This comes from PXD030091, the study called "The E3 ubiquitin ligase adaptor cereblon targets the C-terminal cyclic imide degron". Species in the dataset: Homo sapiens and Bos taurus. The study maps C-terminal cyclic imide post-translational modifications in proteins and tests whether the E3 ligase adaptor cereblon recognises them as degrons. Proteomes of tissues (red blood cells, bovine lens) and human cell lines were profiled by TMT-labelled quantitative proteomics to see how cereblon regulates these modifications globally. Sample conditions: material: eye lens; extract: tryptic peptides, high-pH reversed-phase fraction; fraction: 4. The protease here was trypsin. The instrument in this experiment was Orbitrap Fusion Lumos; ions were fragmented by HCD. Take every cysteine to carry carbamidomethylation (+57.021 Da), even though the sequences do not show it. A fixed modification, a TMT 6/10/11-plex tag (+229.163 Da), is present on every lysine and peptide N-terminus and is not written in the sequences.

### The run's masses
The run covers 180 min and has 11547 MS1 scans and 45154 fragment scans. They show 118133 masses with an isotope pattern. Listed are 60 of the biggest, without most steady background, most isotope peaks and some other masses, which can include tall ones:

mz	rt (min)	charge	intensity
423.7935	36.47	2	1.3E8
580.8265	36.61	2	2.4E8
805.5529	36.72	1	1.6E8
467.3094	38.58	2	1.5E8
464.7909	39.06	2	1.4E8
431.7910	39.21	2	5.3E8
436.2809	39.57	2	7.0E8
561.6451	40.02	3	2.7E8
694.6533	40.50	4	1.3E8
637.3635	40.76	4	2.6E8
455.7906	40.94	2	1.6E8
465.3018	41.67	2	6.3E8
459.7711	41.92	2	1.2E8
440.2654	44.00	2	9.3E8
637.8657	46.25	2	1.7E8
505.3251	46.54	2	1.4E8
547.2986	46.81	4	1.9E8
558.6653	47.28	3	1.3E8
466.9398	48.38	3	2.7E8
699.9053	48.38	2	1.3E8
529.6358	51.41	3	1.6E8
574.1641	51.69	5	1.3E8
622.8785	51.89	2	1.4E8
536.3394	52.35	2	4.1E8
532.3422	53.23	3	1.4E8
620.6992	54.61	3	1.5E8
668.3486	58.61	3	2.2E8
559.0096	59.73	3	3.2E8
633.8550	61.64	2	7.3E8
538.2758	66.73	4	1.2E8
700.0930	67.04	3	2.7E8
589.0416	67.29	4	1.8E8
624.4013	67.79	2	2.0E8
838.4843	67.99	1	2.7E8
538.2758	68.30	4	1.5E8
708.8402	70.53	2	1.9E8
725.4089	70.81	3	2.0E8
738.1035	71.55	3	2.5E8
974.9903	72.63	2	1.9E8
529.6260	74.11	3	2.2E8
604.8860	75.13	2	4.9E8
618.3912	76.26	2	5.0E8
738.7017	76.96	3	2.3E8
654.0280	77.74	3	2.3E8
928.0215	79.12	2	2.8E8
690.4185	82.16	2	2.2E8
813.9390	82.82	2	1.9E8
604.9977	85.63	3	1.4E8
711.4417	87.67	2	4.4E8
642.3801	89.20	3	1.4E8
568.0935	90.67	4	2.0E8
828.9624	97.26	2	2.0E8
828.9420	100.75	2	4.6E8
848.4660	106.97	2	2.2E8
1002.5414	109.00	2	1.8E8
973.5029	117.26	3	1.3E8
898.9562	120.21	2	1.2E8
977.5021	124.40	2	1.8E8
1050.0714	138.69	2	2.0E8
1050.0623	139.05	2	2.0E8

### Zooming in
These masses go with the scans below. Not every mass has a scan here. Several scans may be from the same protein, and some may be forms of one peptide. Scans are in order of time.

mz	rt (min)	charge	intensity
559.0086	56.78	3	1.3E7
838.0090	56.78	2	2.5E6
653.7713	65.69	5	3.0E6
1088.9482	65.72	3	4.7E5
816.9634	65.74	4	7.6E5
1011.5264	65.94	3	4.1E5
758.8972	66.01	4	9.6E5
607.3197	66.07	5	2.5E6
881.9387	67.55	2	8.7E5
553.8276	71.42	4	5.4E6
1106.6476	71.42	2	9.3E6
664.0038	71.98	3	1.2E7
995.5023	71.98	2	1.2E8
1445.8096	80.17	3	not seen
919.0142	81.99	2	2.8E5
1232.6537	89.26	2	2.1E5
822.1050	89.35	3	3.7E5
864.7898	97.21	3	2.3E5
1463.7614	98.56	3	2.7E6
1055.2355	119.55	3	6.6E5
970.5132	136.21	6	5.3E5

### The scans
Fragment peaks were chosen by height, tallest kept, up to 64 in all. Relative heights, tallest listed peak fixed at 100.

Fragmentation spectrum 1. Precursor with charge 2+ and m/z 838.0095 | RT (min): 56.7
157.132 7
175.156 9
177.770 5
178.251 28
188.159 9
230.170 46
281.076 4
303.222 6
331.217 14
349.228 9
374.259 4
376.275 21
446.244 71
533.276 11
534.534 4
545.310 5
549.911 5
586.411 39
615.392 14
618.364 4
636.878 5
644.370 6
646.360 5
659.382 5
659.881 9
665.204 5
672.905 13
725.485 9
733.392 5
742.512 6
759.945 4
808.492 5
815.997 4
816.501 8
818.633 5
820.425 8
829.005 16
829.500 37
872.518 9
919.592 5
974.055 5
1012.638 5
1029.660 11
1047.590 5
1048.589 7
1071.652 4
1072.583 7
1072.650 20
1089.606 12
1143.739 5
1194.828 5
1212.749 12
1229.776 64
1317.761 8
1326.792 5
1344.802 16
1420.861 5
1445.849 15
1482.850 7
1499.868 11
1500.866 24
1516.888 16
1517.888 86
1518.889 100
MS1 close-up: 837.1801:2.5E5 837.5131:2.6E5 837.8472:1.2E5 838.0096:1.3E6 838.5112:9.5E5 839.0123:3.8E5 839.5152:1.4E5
Fragment matches: cleaved tag at 230.170; a1 at 303.222; b1 at 331.217; y1 at 376.275; b2 at 446.244; b3 at 533.276; b8++ at 545.310; y3 at 586.411; y9++ at 615.392; a4 at 618.364; b4 at 646.360; y10++ at 672.905; y4-NH3 at 725.485; b5 at 733.392; y4 at 742.512; b6 at 820.425; prec-H2O++ at 829.005; prec-NH3++ at 829.500; y7-NH3 at 1012.638; y7 at 1029.660; b8-NH3 at 1072.583; b8 at 1089.606; y9-NH3 at 1212.749; y9 at 1229.776; y10-H2O at 1326.792; y10 at 1344.802
Best hit: TDSLSSLRPIK
Assignment confidence: 0.99
Other candidates: nothing close
From: Beta-crystallin B2 (CRYBB2, P02522)

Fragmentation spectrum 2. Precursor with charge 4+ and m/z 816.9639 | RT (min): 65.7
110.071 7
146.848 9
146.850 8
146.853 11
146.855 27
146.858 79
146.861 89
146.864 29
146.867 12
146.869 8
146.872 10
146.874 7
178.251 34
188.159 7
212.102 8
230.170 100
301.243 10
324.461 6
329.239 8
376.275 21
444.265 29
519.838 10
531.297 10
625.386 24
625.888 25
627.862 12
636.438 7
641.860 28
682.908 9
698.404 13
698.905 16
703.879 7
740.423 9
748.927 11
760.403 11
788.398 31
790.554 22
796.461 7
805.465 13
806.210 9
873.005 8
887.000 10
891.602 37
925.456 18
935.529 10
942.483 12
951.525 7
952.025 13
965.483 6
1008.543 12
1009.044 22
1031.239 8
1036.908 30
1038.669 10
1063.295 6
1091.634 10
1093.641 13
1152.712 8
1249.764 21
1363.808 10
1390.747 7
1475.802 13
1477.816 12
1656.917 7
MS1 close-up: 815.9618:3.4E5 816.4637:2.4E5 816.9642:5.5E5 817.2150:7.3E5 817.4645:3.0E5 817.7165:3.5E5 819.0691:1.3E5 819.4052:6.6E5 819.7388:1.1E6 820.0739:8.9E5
Fragment matches: H immonium at 110.071; cleaved tag at 230.170; a1 at 301.243; b1 at 329.239; y1 at 376.275; b2 at 444.265; y5++ at 519.838; b3 at 531.297; y7++ at 625.386; y7++ isotope at 625.888; b7++ at 641.860; b8++ at 698.404; b8++ isotope at 698.905; b9++ at 748.927; a5 at 760.403; b5 at 788.398; y3 at 790.554; b10-H2O++ at 796.461; b10++ at 805.465; b11++ at 887.000; y4 at 891.602; b6 at 925.456; y12++ at 935.529; b12++ at 951.525; b12++ isotope at 952.025; b13++ at 1008.543; b13++ isotope at 1009.044; y5 at 1038.669; y6 at 1152.712; y7 at 1249.764; y8 at 1363.808
Best hit: VDSQEHKITLYENPNFTGKK
Assignment confidence: 0.99
Other candidates: nothing close
From: Beta-crystallin B2 (CRYBB2, P02522)

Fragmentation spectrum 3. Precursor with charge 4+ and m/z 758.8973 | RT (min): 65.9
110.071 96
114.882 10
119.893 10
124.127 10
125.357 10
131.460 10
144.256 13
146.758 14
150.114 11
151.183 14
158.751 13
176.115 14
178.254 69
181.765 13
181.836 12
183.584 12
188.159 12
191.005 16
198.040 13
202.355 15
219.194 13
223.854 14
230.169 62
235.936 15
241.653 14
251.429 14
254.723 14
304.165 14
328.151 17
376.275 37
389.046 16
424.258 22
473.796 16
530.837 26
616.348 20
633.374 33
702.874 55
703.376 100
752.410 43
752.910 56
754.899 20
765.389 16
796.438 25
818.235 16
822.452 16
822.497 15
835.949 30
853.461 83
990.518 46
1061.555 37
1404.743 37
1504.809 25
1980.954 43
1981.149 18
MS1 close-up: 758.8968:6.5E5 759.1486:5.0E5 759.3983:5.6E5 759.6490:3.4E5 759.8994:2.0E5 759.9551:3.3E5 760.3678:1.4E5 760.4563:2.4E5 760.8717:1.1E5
Fragment matches: H immonium at 110.071; cleaved tag at 230.169; y1 at 376.275; b3++ at 424.258; b4++ at 473.796; y3-NH3 at 616.348; y3 at 633.374; b8++ at 702.874; b9++ at 752.410; b9++ isotope at 752.910; y11++ at 765.389; y4 at 796.438; y5 at 853.461; y6 at 990.518; y7 at 1061.555; b8 at 1404.743
Best hit: KMEVIDDDVPSFHAHGYQEK
Assignment confidence: 0.99
Other candidates: nothing close
From: Beta-crystallin B2 (CRYBB2, P02522)

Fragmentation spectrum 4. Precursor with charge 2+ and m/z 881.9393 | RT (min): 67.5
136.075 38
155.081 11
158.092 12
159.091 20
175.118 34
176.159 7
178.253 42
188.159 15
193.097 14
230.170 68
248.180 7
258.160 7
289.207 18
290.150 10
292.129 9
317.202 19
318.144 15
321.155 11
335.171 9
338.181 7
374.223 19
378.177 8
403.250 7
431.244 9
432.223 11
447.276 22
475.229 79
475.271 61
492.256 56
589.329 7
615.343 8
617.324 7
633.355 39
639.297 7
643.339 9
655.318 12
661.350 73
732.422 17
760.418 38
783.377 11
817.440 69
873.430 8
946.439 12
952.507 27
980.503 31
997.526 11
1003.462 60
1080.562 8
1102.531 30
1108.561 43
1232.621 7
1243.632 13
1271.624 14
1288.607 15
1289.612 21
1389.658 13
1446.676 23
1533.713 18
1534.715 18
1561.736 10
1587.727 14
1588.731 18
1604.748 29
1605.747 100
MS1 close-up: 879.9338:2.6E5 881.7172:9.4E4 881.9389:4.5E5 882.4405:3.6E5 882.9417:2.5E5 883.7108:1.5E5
Fragment matches: Y immonium at 136.075; PG internal at 155.081; y1-NH3 at 158.092; W immonium at 159.091; y1 at 175.118; cleaved tag at 230.170; a1 at 289.207; YQ internal at 292.129; b1 at 317.202; YPG internal at 318.144; y2-NH3 at 321.155; y2 at 338.181; b2 at 374.223; y3-NH3 at 378.177; a3 at 447.276; y4-NH3 at 475.229; b3 at 475.271; y4 at 492.256; a4 at 633.355; b4-H2O at 643.339; y5 at 655.318; b4 at 661.350; a5 at 732.422; b5 at 760.418; y6 at 783.377; b6 at 817.440; prec-NH3++ at 873.430; y7 at 946.439; a7 at 952.507; b7 at 980.503; y8 at 1003.462; a8 at 1080.562; y9 at 1102.531; b8 at 1108.561; a9 at 1243.632; b9 at 1271.624; y10 at 1288.607; y10 isotope at 1289.612; y11 at 1389.658; y12 at 1446.676
Best hit: SGTWVGYQYPGYR
Assignment confidence: 0.99
Other candidates: nothing close
From: Beta-crystallin B2 (CRYBB2, P02522) (or a close relative)

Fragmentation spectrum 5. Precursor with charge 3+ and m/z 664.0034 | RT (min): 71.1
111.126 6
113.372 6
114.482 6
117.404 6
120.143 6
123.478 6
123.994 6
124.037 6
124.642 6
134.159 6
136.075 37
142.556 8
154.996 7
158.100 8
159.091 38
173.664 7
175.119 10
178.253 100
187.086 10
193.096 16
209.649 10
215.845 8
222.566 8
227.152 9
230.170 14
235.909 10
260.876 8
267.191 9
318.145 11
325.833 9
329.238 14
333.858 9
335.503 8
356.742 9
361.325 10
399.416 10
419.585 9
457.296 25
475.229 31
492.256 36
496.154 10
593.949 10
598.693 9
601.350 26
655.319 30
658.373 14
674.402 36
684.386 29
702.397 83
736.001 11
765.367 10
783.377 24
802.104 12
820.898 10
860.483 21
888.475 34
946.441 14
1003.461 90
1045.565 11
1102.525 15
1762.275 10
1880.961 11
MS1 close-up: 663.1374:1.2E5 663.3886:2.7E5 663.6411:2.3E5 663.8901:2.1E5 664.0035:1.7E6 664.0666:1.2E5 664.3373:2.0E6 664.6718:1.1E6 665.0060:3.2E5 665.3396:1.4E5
Against scan 4, the neutral mass is about 227.12 Da heavier. Recurring here: that scan's y1, y4, y5, y6, y7, y8 and y9. Moved by the same mass: that scan's b2 to 601.350 (b4 here), b3 to 702.397 (b5 here), b4 to 888.475 (b6 here).
Fragment matches: Y immonium at 136.075; W immonium at 159.091; y1 at 175.119; cleaved tag at 230.170; YPG internal at 318.145; b1 at 329.238; b2 at 457.296; y4-NH3 at 475.229; y4 at 492.256; b4 at 601.350; y5 at 655.319; a5 at 674.402; b5-H2O at 684.386; b5 at 702.397; y6 at 783.377; a6 at 860.483; b6 at 888.475; y7 at 946.441; y8 at 1003.461; y9 at 1102.525
Best hit: VQSGTWVGYQYPGYR
Assignment confidence: 0.99
Other candidates: nothing close
From: Beta-crystallin B2 (CRYBB2, P02522)

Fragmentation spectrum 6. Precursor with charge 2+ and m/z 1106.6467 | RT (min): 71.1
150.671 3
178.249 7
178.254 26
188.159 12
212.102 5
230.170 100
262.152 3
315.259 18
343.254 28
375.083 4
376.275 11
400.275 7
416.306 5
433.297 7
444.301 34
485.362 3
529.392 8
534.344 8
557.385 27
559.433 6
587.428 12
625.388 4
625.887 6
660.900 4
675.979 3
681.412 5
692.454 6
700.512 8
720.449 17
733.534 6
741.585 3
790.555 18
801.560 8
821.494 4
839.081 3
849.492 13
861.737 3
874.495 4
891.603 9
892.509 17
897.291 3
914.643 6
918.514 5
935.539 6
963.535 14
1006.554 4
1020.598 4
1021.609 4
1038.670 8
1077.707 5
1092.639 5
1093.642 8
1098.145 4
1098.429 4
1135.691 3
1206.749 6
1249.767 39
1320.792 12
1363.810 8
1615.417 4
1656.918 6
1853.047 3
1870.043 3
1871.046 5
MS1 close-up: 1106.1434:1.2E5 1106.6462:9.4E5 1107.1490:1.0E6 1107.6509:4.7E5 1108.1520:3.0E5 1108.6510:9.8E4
Relative to scan 2, this peptide measures about 1052.55 Da lighter. Shared peaks include scan 2's y1, y3, y4, y5, y7, y7++ and y8.
Fragment matches: NP internal at 212.102; cleaved tag at 230.170; a1 at 315.259; b1 at 343.254; y1 at 376.275; a2 at 416.306; b2 at 444.301; a3 at 529.392; b3 at 557.385; y7++ at 625.388; y7++ isotope at 625.887; a4 at 692.454; b4 at 720.449; y2 at 733.534; y3 at 790.555; a5 at 821.494; b5 at 849.492; PNFTGK internal at 874.495; y4 at 891.603; a6 at 935.539; b6 at 963.535; y5 at 1038.670; prec-NH3++ at 1098.145; y6-NH3 at 1135.691; y7 at 1249.767; y8 at 1363.810; y12 at 1870.043; y12 isotope at 1871.046
Best hit: ITLYENPNFTGKK
Assignment confidence: 0.99
Other candidates: nothing close
From: Beta-crystallin B2 (CRYBB2, P02522)

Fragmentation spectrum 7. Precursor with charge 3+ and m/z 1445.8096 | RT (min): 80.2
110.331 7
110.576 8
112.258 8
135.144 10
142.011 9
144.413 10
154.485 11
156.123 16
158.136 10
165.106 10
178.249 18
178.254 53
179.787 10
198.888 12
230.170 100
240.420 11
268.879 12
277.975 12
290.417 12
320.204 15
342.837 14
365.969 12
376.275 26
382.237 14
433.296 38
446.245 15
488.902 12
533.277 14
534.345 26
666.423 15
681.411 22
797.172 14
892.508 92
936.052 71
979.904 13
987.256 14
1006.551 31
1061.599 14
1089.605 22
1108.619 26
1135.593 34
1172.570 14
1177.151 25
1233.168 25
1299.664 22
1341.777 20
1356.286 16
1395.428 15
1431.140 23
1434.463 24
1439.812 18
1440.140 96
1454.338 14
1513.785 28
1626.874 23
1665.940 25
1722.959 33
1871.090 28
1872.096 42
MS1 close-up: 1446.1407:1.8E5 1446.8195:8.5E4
Fragment matches: cleaved tag at 230.170; y1 at 376.275; y2 at 433.296; b2 at 446.245; b3 at 533.277; y3 at 534.345; y4 at 681.411; y6 at 892.508; b13++ at 936.052; y7 at 1006.551; b8 at 1089.605; y8 at 1135.593; prec-NH3+++ at 1439.812; prec-NH3+++ isotope at 1440.140; b13 at 1871.090; b13 isotope at 1872.096
Best hit: TDSLSSLRPIKVDSQEHKITLYENPNFTGK at M+1
Assignment confidence: 0.55
Other candidates: TDSLSSLRPIKVDSQ[+0.9840]EHKITLYENPNFTGK 0.30
From: Beta-crystallin B2 (CRYBB2, P02522)

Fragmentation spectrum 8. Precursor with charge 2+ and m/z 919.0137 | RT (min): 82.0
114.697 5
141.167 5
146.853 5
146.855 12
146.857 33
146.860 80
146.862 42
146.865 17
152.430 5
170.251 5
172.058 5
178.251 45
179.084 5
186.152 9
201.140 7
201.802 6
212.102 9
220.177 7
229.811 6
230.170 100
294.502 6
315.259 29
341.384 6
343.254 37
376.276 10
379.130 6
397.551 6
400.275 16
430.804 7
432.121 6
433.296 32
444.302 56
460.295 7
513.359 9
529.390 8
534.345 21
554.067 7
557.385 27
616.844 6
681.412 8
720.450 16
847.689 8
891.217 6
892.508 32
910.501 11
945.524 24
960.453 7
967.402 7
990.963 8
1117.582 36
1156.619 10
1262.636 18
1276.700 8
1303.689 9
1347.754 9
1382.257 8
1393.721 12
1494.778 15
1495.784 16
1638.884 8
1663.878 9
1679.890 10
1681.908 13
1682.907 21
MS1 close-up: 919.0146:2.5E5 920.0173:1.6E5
Relative to scan 6, this peptide measures about 375.27 Da lighter. Shared peaks include that scan's b1, b2, b3, b4 and y1. Moved by the same mass: scan 6's y12 to 1494.778 (y11 here).
Fragment matches: cleaved tag at 230.170; a1 at 315.259; b1 at 343.254; y1 at 376.276; y2 at 433.296; b2 at 444.302; a3 at 529.390; y3 at 534.345; b3 at 557.385; y4 at 681.412; b4 at 720.450; y6 at 892.508; prec-NH3++ at 910.501; b6 at 945.524; y8 at 1117.582; b8 at 1156.619; y9-H2O at 1262.636; b9 at 1303.689; y10 at 1393.721; y11 at 1494.778; y11 isotope at 1495.784
Best hit: ITLYE[-18.0106]NPNFTGK
Assignment confidence: 0.90
Other candidates: nothing close
From: Beta-crystallin B2 (CRYBB2, P02522)

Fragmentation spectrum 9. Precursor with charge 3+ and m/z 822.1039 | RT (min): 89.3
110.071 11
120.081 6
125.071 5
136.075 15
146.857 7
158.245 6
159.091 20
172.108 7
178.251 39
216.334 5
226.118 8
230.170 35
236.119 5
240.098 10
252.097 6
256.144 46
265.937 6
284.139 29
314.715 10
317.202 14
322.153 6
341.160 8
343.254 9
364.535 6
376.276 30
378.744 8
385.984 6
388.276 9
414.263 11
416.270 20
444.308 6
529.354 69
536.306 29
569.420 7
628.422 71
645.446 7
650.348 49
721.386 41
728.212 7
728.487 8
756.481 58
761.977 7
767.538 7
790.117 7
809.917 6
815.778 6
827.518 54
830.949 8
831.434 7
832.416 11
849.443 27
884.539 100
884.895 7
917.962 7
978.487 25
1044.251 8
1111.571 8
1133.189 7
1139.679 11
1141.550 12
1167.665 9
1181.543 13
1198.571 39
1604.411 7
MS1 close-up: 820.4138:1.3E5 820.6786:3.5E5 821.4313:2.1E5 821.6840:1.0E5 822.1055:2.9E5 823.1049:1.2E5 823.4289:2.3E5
Fragment matches: Y immonium at 136.075; W immonium at 159.091; AGP internal at 226.118; cleaved tag at 230.170; PW-CO internal at 256.144; PW internal at 284.139; b1 at 317.202; GPW internal at 341.160; y1 at 376.276; a2 at 388.276; b2 at 416.270; b3 at 529.354; y2 at 536.306; b4 at 628.422; y3 at 650.348; y4 at 721.386; a5 at 728.487; b5 at 756.481; b6 at 827.518; y5-NH3 at 832.416; y5 at 849.443; b7 at 884.539; y6 at 978.487; a9 at 1139.679; y7 at 1141.550; b9 at 1167.665; y8-NH3 at 1181.543; y8 at 1198.571
Best hit: SVLVQAGPWVGYEQANCK
Assignment confidence: 0.99
Other candidates: nothing close
From: Beta-crystallin B2 (CRYBB2, P02522)

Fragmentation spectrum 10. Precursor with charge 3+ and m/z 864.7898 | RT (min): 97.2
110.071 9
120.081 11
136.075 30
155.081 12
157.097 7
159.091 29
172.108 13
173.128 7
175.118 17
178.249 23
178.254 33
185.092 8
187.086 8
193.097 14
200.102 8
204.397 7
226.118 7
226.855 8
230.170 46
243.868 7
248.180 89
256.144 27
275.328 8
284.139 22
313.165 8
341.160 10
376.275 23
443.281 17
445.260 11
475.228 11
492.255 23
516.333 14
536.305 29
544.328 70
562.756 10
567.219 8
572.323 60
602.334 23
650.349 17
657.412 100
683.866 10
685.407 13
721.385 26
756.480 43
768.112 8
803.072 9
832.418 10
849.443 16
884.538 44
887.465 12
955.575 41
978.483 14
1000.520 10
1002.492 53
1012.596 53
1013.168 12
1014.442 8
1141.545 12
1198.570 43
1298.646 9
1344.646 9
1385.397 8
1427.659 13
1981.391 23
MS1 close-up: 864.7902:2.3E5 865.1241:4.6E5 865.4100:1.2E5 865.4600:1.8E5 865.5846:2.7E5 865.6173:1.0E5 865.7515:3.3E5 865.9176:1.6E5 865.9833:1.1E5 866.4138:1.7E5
Relative to scan 9, the neutral mass is about 128.06 Da heavier. The peaks in common include scan 9's y1, y2, y3, y4, y5, y6, y7 and y8. Moved by the same mass: that scan's b1 to 445.260 (b3 here), b2 to 544.328 (b4 here), b3 to 657.412 (b5 here), b4 to 756.480 (b6 here), b5 to 884.538 (b7 here).
Fragment matches: Y immonium at 136.075; GP internal at 155.081; VG internal at 157.097; W immonium at 159.091; QA-CO internal at 172.108; QA internal at 200.102; AGP internal at 226.118; cleaved tag at 230.170; PW-CO internal at 256.144; PW internal at 284.139; GPW internal at 341.160; y1 at 376.275; b3 at 445.260; a4 at 516.333; y2 at 536.305; b4 at 544.328; y3 at 650.349; b5 at 657.412; y4 at 721.385; b6 at 756.480; y5-NH3 at 832.418; y5 at 849.443; b7 at 884.538; b8 at 955.575; y6 at 978.483; b9 at 1012.596; y7 at 1141.545; y8 at 1198.570
Best hit: AGSVLVQAGPWVGYEQANCK
Assignment confidence: 0.99
Other candidates: nothing close
From: Beta-crystallin B2 (CRYBB2, P02522)

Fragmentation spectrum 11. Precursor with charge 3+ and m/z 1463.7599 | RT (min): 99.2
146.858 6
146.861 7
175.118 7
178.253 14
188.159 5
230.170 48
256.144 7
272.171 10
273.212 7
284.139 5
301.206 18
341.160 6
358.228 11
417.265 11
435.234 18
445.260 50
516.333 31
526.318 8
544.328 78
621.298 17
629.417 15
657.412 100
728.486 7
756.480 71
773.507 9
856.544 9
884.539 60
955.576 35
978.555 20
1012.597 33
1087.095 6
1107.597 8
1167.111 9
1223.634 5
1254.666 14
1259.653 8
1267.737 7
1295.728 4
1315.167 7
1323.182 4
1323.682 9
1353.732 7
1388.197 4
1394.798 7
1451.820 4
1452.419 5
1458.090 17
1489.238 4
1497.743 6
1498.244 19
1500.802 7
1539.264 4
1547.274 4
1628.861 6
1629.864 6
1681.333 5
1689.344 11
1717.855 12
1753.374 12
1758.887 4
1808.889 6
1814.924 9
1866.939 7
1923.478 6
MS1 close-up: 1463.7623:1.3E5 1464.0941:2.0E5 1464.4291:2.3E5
Fragment matches: y1 at 175.118; cleaved tag at 230.170; PW-CO internal at 256.144; y2 at 272.171; a1 at 273.212; PW internal at 284.139; b1 at 301.206; GPW internal at 341.160; b2 at 358.228; a3 at 417.265; y3 at 435.234; b3 at 445.260; a4 at 516.333; b4-H2O at 526.318; b4 at 544.328; y5 at 621.298; a5 at 629.417; b5 at 657.412; a6 at 728.486; b6 at 756.480; a7 at 856.544; b7 at 884.539; b8 at 955.576; y6 at 978.555; b9 at 1012.597; y14++ at 1087.095; y7 at 1107.597; y15++ at 1167.111; y8 at 1254.666; y17++ at 1259.653; a11 at 1267.737; b11 at 1295.728; y18-NH3++ at 1315.167; y18++ at 1323.682; y9 at 1353.732; y19++ at 1388.197; b12 at 1394.798; b13 at 1451.820; prec-NH3+++ at 1458.090; y21-H2O++ at 1489.238; y21++ at 1498.244; y10 at 1500.802; y22-NH3++ at 1539.264; y24++ at 1689.344; y25++ at 1717.855; y26++ at 1753.374; y12 at 1758.887; y27-NH3++ at 1808.889; y28++ at 1866.939; y29++ at 1923.478
Best hit: AGSVLVQAGPWVGYEQANCKGEQ[+0.9840]FVFEKGEYPR
Assignment confidence: 0.35
Other candidates: AGSVLVQAGPWVGYEQANCKGEQFVFEKGEYPR at M+1 0.25; AGSVLVQAGPWVGYEQ[+0.9840]ANCKGEQFVFEKGEYPR 0.25; AGSVLVQAGPWVGYEQAN[+0.9840]CKGEQFVFEKGEYPR 0.05
From: Beta-crystallin B2 (CRYBB2, P02522)

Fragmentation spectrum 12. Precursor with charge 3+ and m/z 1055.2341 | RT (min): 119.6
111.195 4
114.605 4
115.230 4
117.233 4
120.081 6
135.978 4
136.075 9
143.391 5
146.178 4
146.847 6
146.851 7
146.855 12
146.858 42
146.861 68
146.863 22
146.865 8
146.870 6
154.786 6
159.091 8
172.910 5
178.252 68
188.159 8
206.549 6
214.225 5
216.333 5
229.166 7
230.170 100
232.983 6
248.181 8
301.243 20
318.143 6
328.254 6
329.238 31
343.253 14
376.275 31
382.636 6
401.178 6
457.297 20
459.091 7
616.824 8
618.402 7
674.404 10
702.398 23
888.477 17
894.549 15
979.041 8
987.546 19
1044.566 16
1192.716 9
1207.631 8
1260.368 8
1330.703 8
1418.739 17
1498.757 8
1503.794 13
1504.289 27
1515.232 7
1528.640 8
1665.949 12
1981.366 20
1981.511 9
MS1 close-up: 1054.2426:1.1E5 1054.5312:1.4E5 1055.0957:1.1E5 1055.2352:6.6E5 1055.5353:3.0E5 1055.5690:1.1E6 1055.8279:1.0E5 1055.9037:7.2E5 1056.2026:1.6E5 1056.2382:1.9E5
Compared with scan 5, this peptide measures about 1173.69 Da heavier. Recurring here: that scan's b1, b2, b5 and b6. Shifted by that mass: that scan's y4 to 1665.949 (y12 here).
Fragment matches: Y immonium at 136.075; W immonium at 159.091; cleaved tag at 230.170; a1 at 301.243; YPG internal at 318.143; b1 at 329.238; y1 at 376.275; b2 at 457.297; y3 at 618.402; a5 at 674.404; b5 at 702.398; b6 at 888.477; y5 at 894.549; y14++ at 979.041; b7 at 987.546; b8 at 1044.566; y8 at 1192.716; b9 at 1207.631; b11 at 1498.757; y12 at 1665.949
Best hit: VQSGTWVGYQYPGYRGLQYLLEK
Assignment confidence: 0.99
Other candidates: nothing close
From: Beta-crystallin B2 (CRYBB2, P02522)

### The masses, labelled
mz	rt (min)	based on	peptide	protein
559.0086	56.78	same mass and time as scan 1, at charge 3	TDSLSSLRPIK	CRYBB2
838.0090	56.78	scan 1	TDSLSSLRPIK	CRYBB2
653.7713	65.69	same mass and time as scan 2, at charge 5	VDSQEHKITLYENPNFTGKK	CRYBB2
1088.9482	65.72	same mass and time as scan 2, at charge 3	VDSQEHKITLYENPNFTGKK	CRYBB2
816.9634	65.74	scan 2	VDSQEHKITLYENPNFTGKK	CRYBB2
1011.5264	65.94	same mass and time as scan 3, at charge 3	KMEVIDDDVPSFHAHGYQEK	CRYBB2
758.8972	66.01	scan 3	KMEVIDDDVPSFHAHGYQEK	CRYBB2
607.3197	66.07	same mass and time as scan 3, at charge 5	KMEVIDDDVPSFHAHGYQEK	CRYBB2
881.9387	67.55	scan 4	SGTWVGYQYPGYR	CRYBB2 (or a close relative)
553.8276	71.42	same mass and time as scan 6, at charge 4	ITLYENPNFTGKK	CRYBB2
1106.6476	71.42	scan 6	ITLYENPNFTGKK	CRYBB2
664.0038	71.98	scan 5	VQSGTWVGYQYPGYR	CRYBB2
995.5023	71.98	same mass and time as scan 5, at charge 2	VQSGTWVGYQYPGYR	CRYBB2
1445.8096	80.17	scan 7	TDSLSSLRPIKVDSQEHKITLYENPNFTGK at M+1 (uncertain)	CRYBB2
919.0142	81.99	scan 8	ITLYE[-18.0106]NPNFTGK	CRYBB2
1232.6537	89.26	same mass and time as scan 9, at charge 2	SVLVQAGPWVGYEQANCK	CRYBB2
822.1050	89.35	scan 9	SVLVQAGPWVGYEQANCK	CRYBB2
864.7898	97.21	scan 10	AGSVLVQAGPWVGYEQANCK	CRYBB2
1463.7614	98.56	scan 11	AGSVLVQAGPWVGYEQANCKGEQ[+0.9840]FVFEKGEYPR (modification uncertain)	CRYBB2
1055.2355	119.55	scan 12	VQSGTWVGYQYPGYRGLQYLLEK	CRYBB2
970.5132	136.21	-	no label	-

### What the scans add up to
- Scans 1, 2, 3, 4, 5, 6, 7, 8, 9, 10, 11 and 12: 12 peptides of Beta-crystallin B2 (CRYBB2, P02522). These scans cover residues 49-81, 91-140 and 146-168 of its 205 residues. 1 of the peptides could also come from a close relative.